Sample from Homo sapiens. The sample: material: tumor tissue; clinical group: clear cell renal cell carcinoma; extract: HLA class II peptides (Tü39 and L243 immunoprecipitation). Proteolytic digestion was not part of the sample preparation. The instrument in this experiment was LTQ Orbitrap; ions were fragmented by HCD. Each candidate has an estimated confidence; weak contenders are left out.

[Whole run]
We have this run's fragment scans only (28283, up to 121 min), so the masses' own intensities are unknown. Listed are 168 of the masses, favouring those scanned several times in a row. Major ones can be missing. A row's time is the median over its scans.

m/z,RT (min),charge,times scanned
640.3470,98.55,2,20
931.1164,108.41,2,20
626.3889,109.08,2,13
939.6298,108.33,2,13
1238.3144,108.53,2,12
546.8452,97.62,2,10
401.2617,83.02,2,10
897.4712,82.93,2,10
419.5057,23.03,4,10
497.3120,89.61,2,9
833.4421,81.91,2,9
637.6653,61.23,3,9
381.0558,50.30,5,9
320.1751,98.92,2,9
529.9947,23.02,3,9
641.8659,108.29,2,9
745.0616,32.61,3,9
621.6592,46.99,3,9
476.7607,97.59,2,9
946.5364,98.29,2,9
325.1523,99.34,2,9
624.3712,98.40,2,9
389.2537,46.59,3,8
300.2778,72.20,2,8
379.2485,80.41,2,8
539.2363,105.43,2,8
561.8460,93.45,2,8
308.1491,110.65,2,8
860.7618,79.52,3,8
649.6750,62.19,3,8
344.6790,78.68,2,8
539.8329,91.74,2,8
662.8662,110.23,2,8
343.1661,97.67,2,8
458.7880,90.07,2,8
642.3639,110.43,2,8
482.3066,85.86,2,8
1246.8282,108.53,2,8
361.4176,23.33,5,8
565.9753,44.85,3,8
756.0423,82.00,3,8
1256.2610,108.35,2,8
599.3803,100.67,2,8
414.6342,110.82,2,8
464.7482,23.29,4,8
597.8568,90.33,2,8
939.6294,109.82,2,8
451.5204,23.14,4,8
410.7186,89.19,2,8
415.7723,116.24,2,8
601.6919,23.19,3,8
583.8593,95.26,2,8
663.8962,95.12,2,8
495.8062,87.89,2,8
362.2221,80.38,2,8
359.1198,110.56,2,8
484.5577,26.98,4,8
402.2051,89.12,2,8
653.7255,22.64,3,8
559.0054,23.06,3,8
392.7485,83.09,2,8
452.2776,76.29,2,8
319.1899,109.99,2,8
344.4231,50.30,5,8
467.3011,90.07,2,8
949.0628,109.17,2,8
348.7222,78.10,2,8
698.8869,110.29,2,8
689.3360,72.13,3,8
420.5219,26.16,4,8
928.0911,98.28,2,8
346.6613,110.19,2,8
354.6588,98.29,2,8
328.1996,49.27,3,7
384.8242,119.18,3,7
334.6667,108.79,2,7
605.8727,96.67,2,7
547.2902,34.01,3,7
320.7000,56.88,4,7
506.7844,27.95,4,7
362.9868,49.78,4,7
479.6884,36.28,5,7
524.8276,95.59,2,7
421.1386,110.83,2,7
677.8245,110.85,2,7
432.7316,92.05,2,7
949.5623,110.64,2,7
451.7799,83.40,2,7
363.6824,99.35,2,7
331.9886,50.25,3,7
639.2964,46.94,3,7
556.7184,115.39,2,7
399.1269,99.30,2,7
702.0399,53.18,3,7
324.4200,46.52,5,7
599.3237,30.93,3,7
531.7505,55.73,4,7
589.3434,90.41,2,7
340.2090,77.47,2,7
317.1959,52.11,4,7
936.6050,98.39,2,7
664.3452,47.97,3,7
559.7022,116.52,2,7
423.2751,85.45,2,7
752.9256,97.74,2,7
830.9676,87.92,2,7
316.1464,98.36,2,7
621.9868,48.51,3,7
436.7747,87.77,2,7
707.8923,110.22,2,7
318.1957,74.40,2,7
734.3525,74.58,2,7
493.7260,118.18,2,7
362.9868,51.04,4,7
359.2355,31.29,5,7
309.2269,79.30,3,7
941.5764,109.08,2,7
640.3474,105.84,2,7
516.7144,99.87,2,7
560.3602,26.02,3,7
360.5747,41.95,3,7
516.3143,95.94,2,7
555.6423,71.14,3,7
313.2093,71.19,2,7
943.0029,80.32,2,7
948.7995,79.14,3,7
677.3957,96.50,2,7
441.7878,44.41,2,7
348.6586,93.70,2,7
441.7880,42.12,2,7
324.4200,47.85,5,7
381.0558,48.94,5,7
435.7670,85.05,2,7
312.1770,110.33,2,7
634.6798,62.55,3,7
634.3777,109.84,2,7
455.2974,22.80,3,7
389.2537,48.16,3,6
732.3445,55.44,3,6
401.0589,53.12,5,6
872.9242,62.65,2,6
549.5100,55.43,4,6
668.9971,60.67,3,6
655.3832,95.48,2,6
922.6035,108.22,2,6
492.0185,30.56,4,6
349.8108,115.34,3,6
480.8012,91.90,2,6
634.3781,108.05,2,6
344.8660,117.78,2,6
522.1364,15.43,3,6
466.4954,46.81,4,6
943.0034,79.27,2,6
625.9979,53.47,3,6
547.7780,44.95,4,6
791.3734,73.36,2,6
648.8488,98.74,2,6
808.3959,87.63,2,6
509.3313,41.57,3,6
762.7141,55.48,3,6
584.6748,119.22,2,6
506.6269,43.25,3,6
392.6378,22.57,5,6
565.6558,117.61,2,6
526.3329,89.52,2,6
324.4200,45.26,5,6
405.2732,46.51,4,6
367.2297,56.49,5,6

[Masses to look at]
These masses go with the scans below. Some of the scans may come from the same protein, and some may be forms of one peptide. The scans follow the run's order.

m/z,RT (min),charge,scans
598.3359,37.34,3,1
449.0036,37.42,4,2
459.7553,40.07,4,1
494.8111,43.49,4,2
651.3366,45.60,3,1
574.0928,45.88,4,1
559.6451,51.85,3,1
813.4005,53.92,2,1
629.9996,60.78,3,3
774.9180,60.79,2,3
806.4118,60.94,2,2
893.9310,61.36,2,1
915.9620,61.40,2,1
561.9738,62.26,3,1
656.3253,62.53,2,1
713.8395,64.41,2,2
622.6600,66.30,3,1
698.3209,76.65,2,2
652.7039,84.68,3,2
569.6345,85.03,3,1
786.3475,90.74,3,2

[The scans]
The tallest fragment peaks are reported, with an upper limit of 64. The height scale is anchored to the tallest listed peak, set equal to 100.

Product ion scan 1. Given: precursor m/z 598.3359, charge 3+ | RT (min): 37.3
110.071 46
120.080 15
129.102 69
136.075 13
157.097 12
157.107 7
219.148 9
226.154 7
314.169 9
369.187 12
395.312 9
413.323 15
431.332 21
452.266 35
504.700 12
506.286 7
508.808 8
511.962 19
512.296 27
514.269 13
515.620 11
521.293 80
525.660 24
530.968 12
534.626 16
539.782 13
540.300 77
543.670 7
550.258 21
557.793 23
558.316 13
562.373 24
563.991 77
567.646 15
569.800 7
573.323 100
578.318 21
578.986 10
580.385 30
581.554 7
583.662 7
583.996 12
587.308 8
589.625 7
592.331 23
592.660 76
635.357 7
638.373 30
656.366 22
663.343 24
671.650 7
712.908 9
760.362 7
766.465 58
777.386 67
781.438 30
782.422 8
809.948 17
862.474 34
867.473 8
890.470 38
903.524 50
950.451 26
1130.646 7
Labelled peaks:
369.187  y4
638.373  y6
766.465  y7
903.524  y8
452.266  y8²⁺
508.808  y9²⁺
1130.646  y10
550.258  b4
663.343  b5
777.386  b6
890.470  b7
514.269  b8²⁺
578.318  b9²⁺
656.366  b10²⁺
712.908  b11²⁺
781.438  b12²⁺
809.948  b13²⁺
157.097  y2-H2O
760.362  b6-NH3
569.800  b9-NH3²⁺
862.474  a7
592.331  prec-H2O³⁺
592.660  prec-NH3³⁺
110.071  imm. H
136.075  imm. Y
Proposed sequence: REYTINIHKRIHGVG [99%]
Source protein: Large ribosomal subunit protein eL31 (RPL31, P62899)

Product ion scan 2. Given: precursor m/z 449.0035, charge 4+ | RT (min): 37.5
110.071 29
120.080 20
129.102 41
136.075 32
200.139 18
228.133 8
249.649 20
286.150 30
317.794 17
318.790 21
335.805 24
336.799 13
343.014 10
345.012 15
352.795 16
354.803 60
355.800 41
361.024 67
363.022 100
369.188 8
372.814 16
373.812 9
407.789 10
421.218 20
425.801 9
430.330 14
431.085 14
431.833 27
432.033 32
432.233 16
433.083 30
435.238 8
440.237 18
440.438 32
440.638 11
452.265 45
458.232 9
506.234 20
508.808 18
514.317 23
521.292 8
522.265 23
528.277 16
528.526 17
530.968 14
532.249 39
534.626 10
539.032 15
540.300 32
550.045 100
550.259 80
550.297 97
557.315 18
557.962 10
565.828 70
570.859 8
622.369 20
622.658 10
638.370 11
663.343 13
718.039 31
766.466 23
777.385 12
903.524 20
The same neutral mass as scan 1, in a different charge state and at about the same time. Recurring here: scan 1's b5, b6, y4, y6, y7, y8, y8²⁺ and y9²⁺.
Labelled peaks:
369.188  y4
638.370  y6
766.466  y7
903.524  y8
452.265  y8²⁺
508.808  y9²⁺
565.828  y10²⁺
622.369  y11²⁺
286.150  b2
550.259  b4
663.343  b5
777.385  b6
521.292  b12³⁺
540.300  b13³⁺
557.315  y10-NH3²⁺
532.249  b4-H2O
421.218  a3
522.265  a4
110.071  imm. H
136.075  imm. Y
Proposed sequence: REYTINIHKRIHGVG [99%]
Source protein: Large ribosomal subunit protein eL31 (RPL31, P62899)

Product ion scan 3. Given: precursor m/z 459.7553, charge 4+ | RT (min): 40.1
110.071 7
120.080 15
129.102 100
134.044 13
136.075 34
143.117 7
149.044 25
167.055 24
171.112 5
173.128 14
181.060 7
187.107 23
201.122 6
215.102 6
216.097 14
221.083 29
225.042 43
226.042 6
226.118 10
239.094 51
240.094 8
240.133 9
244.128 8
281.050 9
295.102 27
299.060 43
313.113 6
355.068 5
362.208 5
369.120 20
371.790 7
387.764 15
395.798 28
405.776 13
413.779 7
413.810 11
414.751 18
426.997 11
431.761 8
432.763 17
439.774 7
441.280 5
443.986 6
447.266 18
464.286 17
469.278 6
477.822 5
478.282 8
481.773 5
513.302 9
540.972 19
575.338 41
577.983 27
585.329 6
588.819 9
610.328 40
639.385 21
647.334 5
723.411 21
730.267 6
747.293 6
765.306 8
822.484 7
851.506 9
Labelled peaks:
447.266  y4
610.328  y5
723.411  y6
362.208  y6²⁺
851.506  y7
575.338  y10²⁺
639.385  y11²⁺
464.286  y12³⁺
540.972  y14³⁺
216.097  b2
481.773  y8-NH3²⁺
313.113  b3-H2O
136.075  imm. Y
Proposed sequence: SQDDIKGIQKLYGKRS [99%]
Source protein: Matrilysin (MMP7, P09237)

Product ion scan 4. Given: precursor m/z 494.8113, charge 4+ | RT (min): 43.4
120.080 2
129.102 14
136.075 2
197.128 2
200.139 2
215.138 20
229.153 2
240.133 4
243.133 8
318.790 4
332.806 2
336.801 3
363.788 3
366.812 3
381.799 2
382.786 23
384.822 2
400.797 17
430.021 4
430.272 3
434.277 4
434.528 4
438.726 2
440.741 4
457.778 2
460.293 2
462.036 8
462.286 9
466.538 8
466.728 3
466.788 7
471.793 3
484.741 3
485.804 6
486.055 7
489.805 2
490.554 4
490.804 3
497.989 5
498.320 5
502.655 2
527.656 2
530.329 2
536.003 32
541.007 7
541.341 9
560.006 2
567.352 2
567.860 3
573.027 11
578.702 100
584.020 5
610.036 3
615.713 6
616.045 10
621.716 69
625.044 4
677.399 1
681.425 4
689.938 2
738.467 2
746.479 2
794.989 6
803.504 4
Labelled peaks:
229.153  y2
689.938  y11²⁺
460.293  y11³⁺
746.479  y12²⁺
497.989  y12³⁺
803.504  y13²⁺
536.003  y13³⁺
578.702  y14³⁺
434.277  y14⁴⁺
621.716  y15³⁺
466.538  y15⁴⁺
243.133  b2
615.713  b15³⁺
567.860  y9-NH3²⁺
681.425  y11-NH3²⁺
794.989  y13-NH3²⁺
215.138  a2
490.554  prec-NH3⁴⁺
434.528  y14⁴⁺ isotope
466.788  y15⁴⁺ isotope
490.804  prec-NH3⁴⁺ isotope
498.320  y12³⁺ isotope
616.045  b15³⁺ isotope
Proposed sequence: LEKNINIVRKRLNRPL [90%]
Source protein: Aconitate hydratase, mitochondrial (ACO2, Q99798)

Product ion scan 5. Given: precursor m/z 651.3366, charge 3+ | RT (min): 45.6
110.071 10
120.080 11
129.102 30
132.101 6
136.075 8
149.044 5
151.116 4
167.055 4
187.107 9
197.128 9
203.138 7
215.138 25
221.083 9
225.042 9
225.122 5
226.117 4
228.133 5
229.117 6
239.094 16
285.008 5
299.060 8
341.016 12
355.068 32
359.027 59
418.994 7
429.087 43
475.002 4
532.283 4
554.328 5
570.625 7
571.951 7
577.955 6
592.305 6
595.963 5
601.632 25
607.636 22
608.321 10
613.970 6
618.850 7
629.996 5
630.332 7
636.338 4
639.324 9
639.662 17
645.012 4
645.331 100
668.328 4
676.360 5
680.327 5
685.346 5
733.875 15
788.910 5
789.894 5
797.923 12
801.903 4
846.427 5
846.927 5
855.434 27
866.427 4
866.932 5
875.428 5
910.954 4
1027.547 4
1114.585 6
Labelled peaks:
132.101  y1
203.138  y2
554.328  y9²⁺
618.850  y10²⁺
676.360  y11²⁺
733.875  y12²⁺
797.923  y13²⁺
532.283  y13³⁺
855.434  y14²⁺
570.625  y14³⁺
608.321  y15³⁺
875.428  b14²⁺
910.954  b15²⁺
788.910  y13-H2O²⁺
846.427  y14-H2O²⁺
846.927  y14-NH3²⁺
225.122  b2-H2O
801.903  b13-H2O²⁺
866.427  b14-H2O²⁺
215.138  a2
645.331  prec-H2O³⁺
136.075  imm. Y
866.932  b14-H2O²⁺ isotope
Proposed sequence: ELDKDDESLRKYKEAL [99%]
Source protein: Rho GDP-dissociation inhibitor 1 (ARHGDIA, P52565)

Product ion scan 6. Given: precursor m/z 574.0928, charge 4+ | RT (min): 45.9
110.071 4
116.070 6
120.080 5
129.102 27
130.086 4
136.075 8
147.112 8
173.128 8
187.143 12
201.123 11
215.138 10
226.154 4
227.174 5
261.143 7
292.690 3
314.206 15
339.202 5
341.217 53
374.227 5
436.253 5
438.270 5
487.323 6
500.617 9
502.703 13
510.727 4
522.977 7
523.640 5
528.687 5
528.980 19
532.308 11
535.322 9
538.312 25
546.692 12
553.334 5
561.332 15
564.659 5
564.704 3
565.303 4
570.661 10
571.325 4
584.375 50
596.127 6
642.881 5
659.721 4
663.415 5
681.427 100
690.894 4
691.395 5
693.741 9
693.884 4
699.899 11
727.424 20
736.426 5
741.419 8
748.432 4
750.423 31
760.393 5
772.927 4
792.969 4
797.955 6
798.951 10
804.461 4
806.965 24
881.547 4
Labelled peaks:
147.112  y1
487.323  y5
584.375  y6
292.690  y6²⁺
681.427  y7
341.217  y7²⁺
881.547  y9
693.741  y19³⁺
727.424  y20³⁺
215.138  b2
642.881  b11²⁺
750.423  b13²⁺
500.617  b13³⁺
806.965  b14²⁺
538.312  b14³⁺
570.661  b15³⁺
659.721  b18³⁺
129.102  y1-H2O
130.086  y1-NH3
741.419  b13-H2O²⁺
797.955  b14-H2O²⁺
187.143  a2
173.128  internal-SL-CO
201.123  internal-SL
339.202  internal-PGLA
436.253  internal-PPGLA
438.270  internal-PGLAV
535.322  internal-PPGLAV
Proposed sequence: ITDKEKAEKLKQSLPPGLAVK [99%]
Source protein: Large ribosomal subunit protein eL38 (RPL38, P63173)

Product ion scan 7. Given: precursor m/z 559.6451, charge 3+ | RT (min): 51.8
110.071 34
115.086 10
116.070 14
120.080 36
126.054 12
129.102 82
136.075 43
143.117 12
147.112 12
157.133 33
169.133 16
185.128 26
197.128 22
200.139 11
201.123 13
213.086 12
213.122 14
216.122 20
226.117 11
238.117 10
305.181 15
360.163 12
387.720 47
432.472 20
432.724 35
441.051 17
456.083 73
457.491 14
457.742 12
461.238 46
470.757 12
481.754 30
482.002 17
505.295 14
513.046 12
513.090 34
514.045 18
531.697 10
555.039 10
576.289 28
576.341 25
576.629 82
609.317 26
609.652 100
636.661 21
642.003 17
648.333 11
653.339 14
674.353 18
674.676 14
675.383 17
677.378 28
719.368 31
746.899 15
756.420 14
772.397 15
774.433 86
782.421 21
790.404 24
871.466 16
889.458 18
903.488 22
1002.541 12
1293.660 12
Labelled peaks:
147.112  y1
305.181  y3
505.295  y5
677.378  y7
774.433  y8
387.720  y8²⁺
889.458  y9
1002.541  y10
1293.660  y12
746.899  y14²⁺
782.421  y15²⁺
185.128  b2
675.383  b6
903.488  b8
129.102  y1-H2O
200.139  y2-H2O
201.123  y2-NH3
756.420  y8-H2O
157.133  a2
136.075  imm. Y
Proposed sequence: IAAKYQLDPTASISAK [99%]
Source protein: Non-selective voltage-gated ion channel VDAC2 (VDAC2, P45880)

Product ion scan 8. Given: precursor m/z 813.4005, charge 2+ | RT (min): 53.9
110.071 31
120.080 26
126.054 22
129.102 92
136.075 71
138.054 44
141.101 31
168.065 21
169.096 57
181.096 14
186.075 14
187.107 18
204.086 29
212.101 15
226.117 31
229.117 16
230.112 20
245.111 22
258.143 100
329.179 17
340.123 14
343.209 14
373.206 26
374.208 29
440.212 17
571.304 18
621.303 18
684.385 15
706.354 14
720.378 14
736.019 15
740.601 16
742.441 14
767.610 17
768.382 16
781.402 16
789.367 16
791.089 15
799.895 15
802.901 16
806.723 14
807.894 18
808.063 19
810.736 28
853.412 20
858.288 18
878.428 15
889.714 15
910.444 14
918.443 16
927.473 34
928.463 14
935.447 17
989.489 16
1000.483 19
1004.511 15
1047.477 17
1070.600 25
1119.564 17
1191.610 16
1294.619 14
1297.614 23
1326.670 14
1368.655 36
Labelled peaks:
258.143  y3
329.179  y4
571.304  b5
684.385  b6
927.473  b8
1297.614  b12
1368.655  b13
226.117  b2-H2O
440.212  b4-H2O
781.402  b7-NH3
910.444  b8-NH3
Proposed sequence: KDDVILNEPSADAPAA [90%]
Source protein: Integral membrane protein 2B (ITM2B, Q9Y287)

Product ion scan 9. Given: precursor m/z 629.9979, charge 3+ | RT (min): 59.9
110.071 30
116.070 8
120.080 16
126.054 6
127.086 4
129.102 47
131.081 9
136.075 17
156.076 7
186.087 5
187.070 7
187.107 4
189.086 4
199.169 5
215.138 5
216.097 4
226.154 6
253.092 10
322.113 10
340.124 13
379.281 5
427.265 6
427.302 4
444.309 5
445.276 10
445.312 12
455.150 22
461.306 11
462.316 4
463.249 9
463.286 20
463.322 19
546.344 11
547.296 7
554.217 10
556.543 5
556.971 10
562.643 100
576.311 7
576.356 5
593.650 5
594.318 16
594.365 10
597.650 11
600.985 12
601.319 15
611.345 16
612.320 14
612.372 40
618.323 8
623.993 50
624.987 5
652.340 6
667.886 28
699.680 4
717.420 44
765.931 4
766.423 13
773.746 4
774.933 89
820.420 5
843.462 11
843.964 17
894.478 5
Labelled peaks:
652.340  y6
547.296  y9²⁺
611.345  y10²⁺
667.886  y11²⁺
717.420  y12²⁺
774.933  y13²⁺
843.462  y14²⁺
562.643  y14³⁺
600.985  y15³⁺
340.124  b3
455.150  b4
554.217  b5
765.931  y13-H2O²⁺
766.423  y13-NH3²⁺
322.113  b3-H2O
623.993  prec-H2O³⁺
110.071  imm. H
136.075  imm. Y
601.319  y15³⁺ isotope
843.964  y14²⁺ isotope
Proposed sequence: SDHDVIKWVRYIGRSG [90%]
Source protein: AP-2 complex subunit mu (AP2M1, Q96CW1)

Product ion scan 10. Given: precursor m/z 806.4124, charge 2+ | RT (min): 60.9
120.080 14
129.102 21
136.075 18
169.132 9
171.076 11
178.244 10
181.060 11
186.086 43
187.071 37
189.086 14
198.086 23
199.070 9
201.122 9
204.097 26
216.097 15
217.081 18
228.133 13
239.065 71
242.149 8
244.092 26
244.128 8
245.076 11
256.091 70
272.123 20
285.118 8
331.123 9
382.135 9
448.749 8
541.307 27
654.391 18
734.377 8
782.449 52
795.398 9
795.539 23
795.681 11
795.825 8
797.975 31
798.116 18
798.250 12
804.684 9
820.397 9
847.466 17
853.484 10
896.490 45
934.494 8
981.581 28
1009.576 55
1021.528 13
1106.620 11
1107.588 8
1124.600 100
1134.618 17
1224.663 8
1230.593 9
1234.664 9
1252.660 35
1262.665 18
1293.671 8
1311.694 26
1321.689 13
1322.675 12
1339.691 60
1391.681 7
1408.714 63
Labelled peaks:
204.097  y2
1124.600  y12
1252.660  y14
1339.691  y15
186.086  b2
1311.694  b15
1408.714  b16
187.071  y2-NH3
1107.588  y12-NH3
1321.689  y15-H2O
1322.675  y15-NH3
256.091  b3-NH3
1293.671  b15-H2O
1391.681  b16-NH3
198.086  internal-SAG-H2O
216.097  internal-SAG
242.149  internal-GLA
Proposed sequence: NASSAGRLQGLAGGAPGQ [45%]; else none of these [55%]
Source protein: Pyrin (MEFV, O15553), if the peptide is right

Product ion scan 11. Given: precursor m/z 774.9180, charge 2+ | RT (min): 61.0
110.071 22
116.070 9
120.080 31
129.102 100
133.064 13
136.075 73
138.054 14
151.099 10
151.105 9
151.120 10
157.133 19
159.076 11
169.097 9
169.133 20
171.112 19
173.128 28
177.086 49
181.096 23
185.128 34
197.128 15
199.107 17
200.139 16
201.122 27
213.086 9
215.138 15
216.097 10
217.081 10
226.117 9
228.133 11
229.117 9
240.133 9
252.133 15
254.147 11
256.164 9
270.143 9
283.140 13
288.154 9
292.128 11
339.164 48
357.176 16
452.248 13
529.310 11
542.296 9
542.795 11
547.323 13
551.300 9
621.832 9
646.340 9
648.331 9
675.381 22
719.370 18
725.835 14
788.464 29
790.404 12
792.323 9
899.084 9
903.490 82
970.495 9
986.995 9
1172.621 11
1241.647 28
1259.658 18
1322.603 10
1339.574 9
Against scan 7, the neutral mass is about 128.09 Da lighter. Recurring here: that scan's b2, b6 and b8. Shifted by that mass: that scan's y3 to 177.086 (y2 here), y8 to 646.340 (y7 here).
Labelled peaks:
177.086  y2
646.340  y7
185.128  b2
256.164  b3
547.323  b5
675.381  b6
788.464  b7
903.490  b8
452.248  b8²⁺
551.300  b10²⁺
1172.621  b11
1259.658  b12
159.076  y2-H2O
529.310  b5-H2O
542.296  b10-H2O²⁺
1241.647  b12-H2O
157.133  a2
252.133  internal-PTA-H2O
270.143  internal-PTA
288.154  internal-SIS
357.176  internal-QLD
136.075  imm. Y
542.795  b10-H2O²⁺ isotope
Proposed sequence: IAAKYQLDPTASISA [99%]
Source protein: Non-selective voltage-gated ion channel VDAC2 (VDAC2, P45880)

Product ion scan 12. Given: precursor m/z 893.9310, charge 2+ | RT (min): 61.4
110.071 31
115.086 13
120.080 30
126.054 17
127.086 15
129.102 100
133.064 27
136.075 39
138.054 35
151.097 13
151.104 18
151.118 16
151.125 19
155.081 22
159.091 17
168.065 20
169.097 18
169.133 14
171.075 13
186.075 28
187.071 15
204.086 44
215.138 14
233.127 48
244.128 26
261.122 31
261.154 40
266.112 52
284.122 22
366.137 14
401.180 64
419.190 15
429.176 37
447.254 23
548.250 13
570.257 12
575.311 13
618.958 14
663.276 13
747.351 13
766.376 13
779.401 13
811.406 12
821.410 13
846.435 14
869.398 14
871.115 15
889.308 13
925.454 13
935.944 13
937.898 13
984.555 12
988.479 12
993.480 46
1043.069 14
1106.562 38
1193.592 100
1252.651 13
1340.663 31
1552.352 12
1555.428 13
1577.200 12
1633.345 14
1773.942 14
Labelled peaks:
261.154  y2
447.254  y4
575.311  y5
993.480  y9
1106.562  y10
1193.592  y11
1340.663  y12
187.071  b2
284.122  b3
244.128  y2-NH3
266.112  b3-H2O
429.176  b4-H2O
663.276  b6-H2O
120.080  imm. F
136.075  imm. Y
Proposed sequence: EGPYFSLTSTEQSVKN [99%]
Source protein: Nidogen-2 (NID2, Q14112)

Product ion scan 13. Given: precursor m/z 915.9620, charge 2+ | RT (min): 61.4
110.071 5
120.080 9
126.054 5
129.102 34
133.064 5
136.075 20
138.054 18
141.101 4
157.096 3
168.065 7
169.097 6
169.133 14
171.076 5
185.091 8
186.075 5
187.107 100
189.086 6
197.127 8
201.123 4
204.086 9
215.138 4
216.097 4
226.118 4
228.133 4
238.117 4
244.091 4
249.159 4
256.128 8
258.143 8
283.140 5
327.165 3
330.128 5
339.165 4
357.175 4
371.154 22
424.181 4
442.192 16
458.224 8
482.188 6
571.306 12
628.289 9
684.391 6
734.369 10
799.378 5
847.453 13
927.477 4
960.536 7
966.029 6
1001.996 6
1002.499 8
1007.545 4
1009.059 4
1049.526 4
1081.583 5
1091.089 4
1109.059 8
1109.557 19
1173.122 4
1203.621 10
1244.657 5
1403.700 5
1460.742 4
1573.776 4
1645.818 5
Labelled peaks:
187.107  y2
258.143  y3
628.289  y7
734.369  b6
847.453  b7
960.536  b8
1203.621  b10
1573.776  b14
169.097  y2-H2O
249.159  a2
238.117  internal-PSA-H2O
256.128  internal-PSA
330.128  internal-DDV
339.165  internal-LNE-H2O
357.175  internal-LNE
371.154  internal-PSAD
442.192  internal-PSADA
458.224  internal-KDDV
136.075  imm. Y
Proposed sequence: YIKDDVILNEPSADAPA [90%]
Source protein: Integral membrane protein 2B (ITM2B, Q9Y287)

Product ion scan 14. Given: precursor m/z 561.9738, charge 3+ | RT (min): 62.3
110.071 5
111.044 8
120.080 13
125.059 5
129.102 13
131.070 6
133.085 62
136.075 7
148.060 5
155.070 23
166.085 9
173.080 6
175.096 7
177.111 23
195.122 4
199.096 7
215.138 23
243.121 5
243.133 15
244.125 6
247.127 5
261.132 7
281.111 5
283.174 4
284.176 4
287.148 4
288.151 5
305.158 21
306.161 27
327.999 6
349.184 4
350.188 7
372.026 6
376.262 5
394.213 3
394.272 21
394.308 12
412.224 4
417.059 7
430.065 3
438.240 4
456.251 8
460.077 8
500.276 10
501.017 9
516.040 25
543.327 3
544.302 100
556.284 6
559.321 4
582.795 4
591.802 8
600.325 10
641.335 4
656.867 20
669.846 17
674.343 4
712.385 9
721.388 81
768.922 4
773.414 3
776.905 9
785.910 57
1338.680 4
Labelled peaks:
148.060  y1
559.321  y5
674.343  y6
773.414  y7
600.325  y11²⁺
656.867  y12²⁺
721.388  y13²⁺
785.910  y14²⁺
243.133  b2
456.251  b8²⁺
768.922  b14²⁺
776.905  y14-H2O²⁺
215.138  a2
Proposed sequence: LEELARQAVDRALAE [99%]
Source protein: Glutathione synthetase (GSS, P48637)

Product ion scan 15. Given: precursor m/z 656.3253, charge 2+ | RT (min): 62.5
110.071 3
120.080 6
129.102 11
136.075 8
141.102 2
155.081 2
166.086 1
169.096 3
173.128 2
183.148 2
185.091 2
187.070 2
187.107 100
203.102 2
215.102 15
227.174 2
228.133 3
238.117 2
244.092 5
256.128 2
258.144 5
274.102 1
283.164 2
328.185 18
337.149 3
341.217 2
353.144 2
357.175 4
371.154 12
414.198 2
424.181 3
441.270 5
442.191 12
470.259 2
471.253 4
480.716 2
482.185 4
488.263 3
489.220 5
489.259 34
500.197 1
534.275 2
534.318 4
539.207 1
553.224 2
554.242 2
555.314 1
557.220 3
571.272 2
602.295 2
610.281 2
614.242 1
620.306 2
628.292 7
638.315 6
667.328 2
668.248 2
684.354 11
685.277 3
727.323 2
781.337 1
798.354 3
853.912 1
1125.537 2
Against scan 13, this peptide measures about 519.27 Da lighter. The peaks in common include that scan's y2, y3 and y7. Shifted by that mass: scan 13's b6 to 215.102 (b2 here), b7 to 328.185 (b3 here), b8 to 441.270 (b4 here), b10 to 684.354 (b6 here).
Labelled peaks:
187.107  y2
258.144  y3
628.292  y7
215.102  b2
328.185  b3
441.270  b4
555.314  b5
684.354  b6
1125.537  b11
169.096  y2-H2O
610.281  y7-H2O
667.328  b6-NH3
185.091  internal-PS
187.070  internal-AD
227.174  internal-IL
228.133  internal-LN
238.117  internal-PSA-H2O
244.092  internal-NE
256.128  internal-PSA
274.102  internal-SAD
341.217  internal-ILN
357.175  internal-LNE
371.154  internal-PSAD
442.191  internal-PSADA
470.259  internal-ILNE
Proposed sequence: DVILNEPSADAPA [99%]
Source protein: Integral membrane protein 2B (ITM2B, Q9Y287)

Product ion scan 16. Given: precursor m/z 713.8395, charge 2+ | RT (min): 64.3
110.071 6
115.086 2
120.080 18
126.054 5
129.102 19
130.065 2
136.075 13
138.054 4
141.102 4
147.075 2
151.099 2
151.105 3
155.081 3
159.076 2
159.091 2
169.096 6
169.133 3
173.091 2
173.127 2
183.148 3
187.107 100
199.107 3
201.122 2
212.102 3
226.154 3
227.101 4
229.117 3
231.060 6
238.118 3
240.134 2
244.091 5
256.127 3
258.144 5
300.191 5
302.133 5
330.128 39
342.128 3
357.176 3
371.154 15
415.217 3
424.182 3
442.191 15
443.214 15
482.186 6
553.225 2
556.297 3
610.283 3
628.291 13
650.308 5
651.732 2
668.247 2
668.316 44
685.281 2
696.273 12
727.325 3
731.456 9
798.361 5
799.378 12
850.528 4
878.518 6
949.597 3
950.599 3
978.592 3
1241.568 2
Relative to scan 15, this peptide measures about 115.03 Da heavier. Shared peaks include that scan's y2, y3 and y7. Shifted by that mass: scan 15's b2 to 330.128 (b3 here), b3 to 443.214 (b4 here), b4 to 556.297 (b5 here), b6 to 799.378 (b7 here).
Labelled peaks:
187.107  y2
258.144  y3
628.291  y7
231.060  b2
330.128  b3
443.214  b4
556.297  b5
799.378  b7
169.096  y2-H2O
240.134  y3-H2O
610.283  y7-H2O
302.133  a3
415.217  a4
159.076  internal-SA
199.107  internal-EP-CO
227.101  internal-EP
238.118  internal-PSA-H2O
244.091  internal-NE
256.127  internal-PSA
357.176  internal-LNE
371.154  internal-PSAD
442.191  internal-PSADA
Proposed sequence: DDVILNEPSADAPA [99%]
Source protein: Integral membrane protein 2B (ITM2B, Q9Y287)

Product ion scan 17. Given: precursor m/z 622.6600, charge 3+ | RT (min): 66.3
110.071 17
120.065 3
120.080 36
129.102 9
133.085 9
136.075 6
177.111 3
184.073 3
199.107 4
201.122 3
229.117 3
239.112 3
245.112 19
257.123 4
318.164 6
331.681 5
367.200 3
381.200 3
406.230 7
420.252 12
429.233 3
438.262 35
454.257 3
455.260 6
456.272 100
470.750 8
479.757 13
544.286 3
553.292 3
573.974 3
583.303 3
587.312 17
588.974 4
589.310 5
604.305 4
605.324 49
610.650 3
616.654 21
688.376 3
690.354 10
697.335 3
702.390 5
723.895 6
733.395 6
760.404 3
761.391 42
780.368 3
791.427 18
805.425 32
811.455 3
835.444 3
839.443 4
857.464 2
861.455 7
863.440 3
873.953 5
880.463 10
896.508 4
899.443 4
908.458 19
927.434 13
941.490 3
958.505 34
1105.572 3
Labelled peaks:
120.065  y1
257.123  y2
760.404  y6
861.455  y7
958.505  y8
479.757  y8²⁺
1105.572  y9
553.292  y9²⁺
690.354  b6
761.391  b7
381.200  b7²⁺
908.458  b8
688.376  b12²⁺
723.895  b13²⁺
805.425  b14²⁺
873.953  b15²⁺
239.112  y2-H2O
470.750  y8-H2O²⁺
544.286  y9-H2O²⁺
733.395  a7
880.463  a8
616.654  prec-H2O³⁺
199.107  internal-PT
702.390  internal-PTLRAY
110.071  imm. H
120.080  imm. F
136.075  imm. Y
Proposed sequence: EGRSFLAFPTLRAYHT [99%]
Source protein: Agrin (AGRN, O00468)

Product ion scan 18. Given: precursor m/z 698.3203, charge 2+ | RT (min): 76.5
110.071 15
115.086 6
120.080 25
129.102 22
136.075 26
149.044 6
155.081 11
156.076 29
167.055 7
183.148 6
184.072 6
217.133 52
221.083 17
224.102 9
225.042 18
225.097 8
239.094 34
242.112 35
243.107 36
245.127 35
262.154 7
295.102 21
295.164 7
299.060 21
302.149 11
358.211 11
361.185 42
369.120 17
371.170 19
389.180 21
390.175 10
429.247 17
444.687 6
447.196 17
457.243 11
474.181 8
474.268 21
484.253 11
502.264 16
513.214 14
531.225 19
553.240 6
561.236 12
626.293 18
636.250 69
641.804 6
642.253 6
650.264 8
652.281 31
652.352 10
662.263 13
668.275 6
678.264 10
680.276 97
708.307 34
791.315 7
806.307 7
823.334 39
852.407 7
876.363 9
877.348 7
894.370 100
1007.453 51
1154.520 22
Labelled peaks:
156.076  y1
243.107  y2
390.175  y3
447.196  y4
561.236  y5
708.307  y6
823.334  y7
894.370  y8
1007.453  y9
1154.520  y10
626.293  y11²⁺
242.112  b3
389.180  b4
502.264  b5
225.097  y2-H2O
806.307  y7-NH3
876.363  y8-H2O
877.348  y8-NH3
224.102  b3-H2O
371.170  b4-H2O
484.253  b5-H2O
361.185  a4
474.268  a5
155.081  internal-GP
217.133  internal-PF-CO
245.127  internal-PF
302.149  internal-GPF
358.211  internal-PFL
429.247  internal-PFLA
110.071  imm. H
120.080  imm. F
Proposed sequence: SGPFLADFNGFSH [99%]
Source protein: Agrin (AGRN, O00468)

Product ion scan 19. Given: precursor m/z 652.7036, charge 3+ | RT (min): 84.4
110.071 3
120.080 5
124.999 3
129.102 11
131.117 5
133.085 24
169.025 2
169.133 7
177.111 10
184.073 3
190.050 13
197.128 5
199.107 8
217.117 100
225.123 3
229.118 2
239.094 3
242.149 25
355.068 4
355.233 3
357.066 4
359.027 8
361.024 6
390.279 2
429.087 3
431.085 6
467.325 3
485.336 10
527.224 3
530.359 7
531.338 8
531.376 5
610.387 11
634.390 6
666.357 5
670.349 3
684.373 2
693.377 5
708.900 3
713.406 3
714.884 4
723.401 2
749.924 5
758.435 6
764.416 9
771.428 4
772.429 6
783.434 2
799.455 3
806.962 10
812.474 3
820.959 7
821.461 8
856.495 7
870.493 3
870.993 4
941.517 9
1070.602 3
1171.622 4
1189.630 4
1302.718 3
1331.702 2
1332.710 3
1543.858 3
Labelled peaks:
217.117  y2
1189.630  b11
1302.718  b12
1543.858  b14
772.429  b14²⁺
820.959  b15²⁺
870.493  b16²⁺
199.107  y2-H2O
1171.622  b11-H2O
355.233  internal-LLQ
120.080  imm. F
821.461  b15²⁺ isotope
870.993  b16²⁺ isotope
Proposed sequence: VALECLRVFGTLLQPVTP [90%]
Source protein: Methionine--tRNA ligase, mitochondrial (MARS2, Q96GW9)

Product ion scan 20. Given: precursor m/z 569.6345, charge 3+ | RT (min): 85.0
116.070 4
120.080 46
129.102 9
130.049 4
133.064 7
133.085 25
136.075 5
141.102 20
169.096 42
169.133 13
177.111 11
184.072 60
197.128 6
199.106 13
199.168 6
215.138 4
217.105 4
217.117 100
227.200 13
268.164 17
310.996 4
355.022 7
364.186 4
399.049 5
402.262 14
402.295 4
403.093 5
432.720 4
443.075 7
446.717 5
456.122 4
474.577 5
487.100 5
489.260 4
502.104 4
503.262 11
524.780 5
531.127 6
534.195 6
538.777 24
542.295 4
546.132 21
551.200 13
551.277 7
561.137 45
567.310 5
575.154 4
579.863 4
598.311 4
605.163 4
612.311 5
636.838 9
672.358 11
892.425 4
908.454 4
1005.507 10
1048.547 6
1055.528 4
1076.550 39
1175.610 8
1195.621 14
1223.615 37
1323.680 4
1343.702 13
Labelled peaks:
217.117  y2
364.186  y3
169.096  b2
268.164  b3
636.838  b12²⁺
1343.702  b13
672.358  b13²⁺
199.106  y2-H2O
489.260  y9-H2O²⁺
908.454  b9-NH3
141.102  a2
120.080  imm. F
Proposed sequence: APVPAFEGRSFLAFPT [90%]
Source protein: Agrin (AGRN, O00468)

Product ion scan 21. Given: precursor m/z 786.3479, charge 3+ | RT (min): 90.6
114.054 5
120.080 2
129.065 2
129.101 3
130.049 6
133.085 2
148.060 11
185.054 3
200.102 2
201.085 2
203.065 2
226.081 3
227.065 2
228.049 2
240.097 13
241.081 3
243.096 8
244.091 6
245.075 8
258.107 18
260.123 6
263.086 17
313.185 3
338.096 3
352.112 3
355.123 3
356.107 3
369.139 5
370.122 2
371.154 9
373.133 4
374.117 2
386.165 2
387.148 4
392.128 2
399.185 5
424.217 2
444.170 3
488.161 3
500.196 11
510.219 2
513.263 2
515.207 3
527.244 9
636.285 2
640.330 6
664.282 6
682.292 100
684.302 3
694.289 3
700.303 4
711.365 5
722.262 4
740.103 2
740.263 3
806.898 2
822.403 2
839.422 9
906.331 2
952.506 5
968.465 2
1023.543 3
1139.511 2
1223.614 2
Labelled peaks:
148.060  y1
263.086  y2
392.128  y3
906.331  y8
114.054  b1
243.096  b2
371.154  b3
500.196  b4
1139.511  b10
130.049  y1-H2O
245.075  y2-H2O
374.117  y3-H2O
313.185  internal-QLA
355.123  internal-ENE-H2O
369.139  internal-EQE-H2O
373.133  internal-ENE
386.165  internal-AAEN
387.148  internal-EQE
399.185  internal-EPTA
444.170  internal-AENE
488.161  internal-NEED
527.244  internal-PTAEQ
640.330  internal-PTAEQL
Proposed sequence: (+42.01)-AEQEPTAEQLAQIAAENEEDE [90%]
Source protein: Rho GDP-dissociation inhibitor 1 (ARHGDIA, P52565)

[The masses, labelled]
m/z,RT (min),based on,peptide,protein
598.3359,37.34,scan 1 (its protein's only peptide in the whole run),REYTINIHKRIHGVG,RPL31 (rests on one peptide)
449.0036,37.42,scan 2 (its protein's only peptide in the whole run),REYTINIHKRIHGVG,RPL31 (rests on one peptide)
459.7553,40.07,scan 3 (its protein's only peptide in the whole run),SQDDIKGIQKLYGKRS,MMP7 (rests on one peptide)
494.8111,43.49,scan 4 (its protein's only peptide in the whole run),LEKNINIVRKRLNRPL,ACO2 (rests on one peptide)
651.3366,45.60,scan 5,ELDKDDESLRKYKEAL,ARHGDIA
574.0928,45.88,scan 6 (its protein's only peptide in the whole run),ITDKEKAEKLKQSLPPGLAVK,RPL38 (rests on one peptide)
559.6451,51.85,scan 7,IAAKYQLDPTASISAK,VDAC2
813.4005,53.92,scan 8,KDDVILNEPSADAPAA,ITM2B
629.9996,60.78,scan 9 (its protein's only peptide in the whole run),SDHDVIKWVRYIGRSG,AP2M1 (rests on one peptide)
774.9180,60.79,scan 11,IAAKYQLDPTASISA,VDAC2
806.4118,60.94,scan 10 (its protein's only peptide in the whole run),NASSAGRLQGLAGGAPGQ (only a guess),"MEFV, if the peptide is right (rests on one peptide)"
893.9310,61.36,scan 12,EGPYFSLTSTEQSVKN,NID2
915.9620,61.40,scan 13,YIKDDVILNEPSADAPA,ITM2B
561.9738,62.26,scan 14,LEELARQAVDRALAE,GSS
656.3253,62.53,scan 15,DVILNEPSADAPA,ITM2B
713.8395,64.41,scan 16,DDVILNEPSADAPA,ITM2B
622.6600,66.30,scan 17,EGRSFLAFPTLRAYHT,AGRN
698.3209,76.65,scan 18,SGPFLADFNGFSH,AGRN
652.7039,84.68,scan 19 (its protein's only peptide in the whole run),VALECLRVFGTLLQPVTP,MARS2 (rests on one peptide)
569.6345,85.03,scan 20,APVPAFEGRSFLAFPT,AGRN
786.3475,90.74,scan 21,(+42.01)-AEQEPTAEQLAQIAAENEEDE,ARHGDIA

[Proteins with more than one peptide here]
- Scans 5 and 21: 2 peptides of Rho GDP-dissociation inhibitor 1 (ARHGDIA, P52565). These scans cover residues 2-22 and 40-55 of its 204 residues.
- Scans 7 and 11: 2 peptides of Non-selective voltage-gated ion channel VDAC2 (VDAC2, P45880). These scans cover residues 232-247 of its 294 residues.
- Scans 8, 13, 15 and 16: 4 peptides of Integral membrane protein 2B (ITM2B, Q9Y287). These scans cover residues 93-110 of its 266 residues.
- Scans 17, 18 and 20: 3 peptides of Agrin (AGRN, O00468). These scans cover residues 1372-1393 and 1633-1645 of its 2068 residues.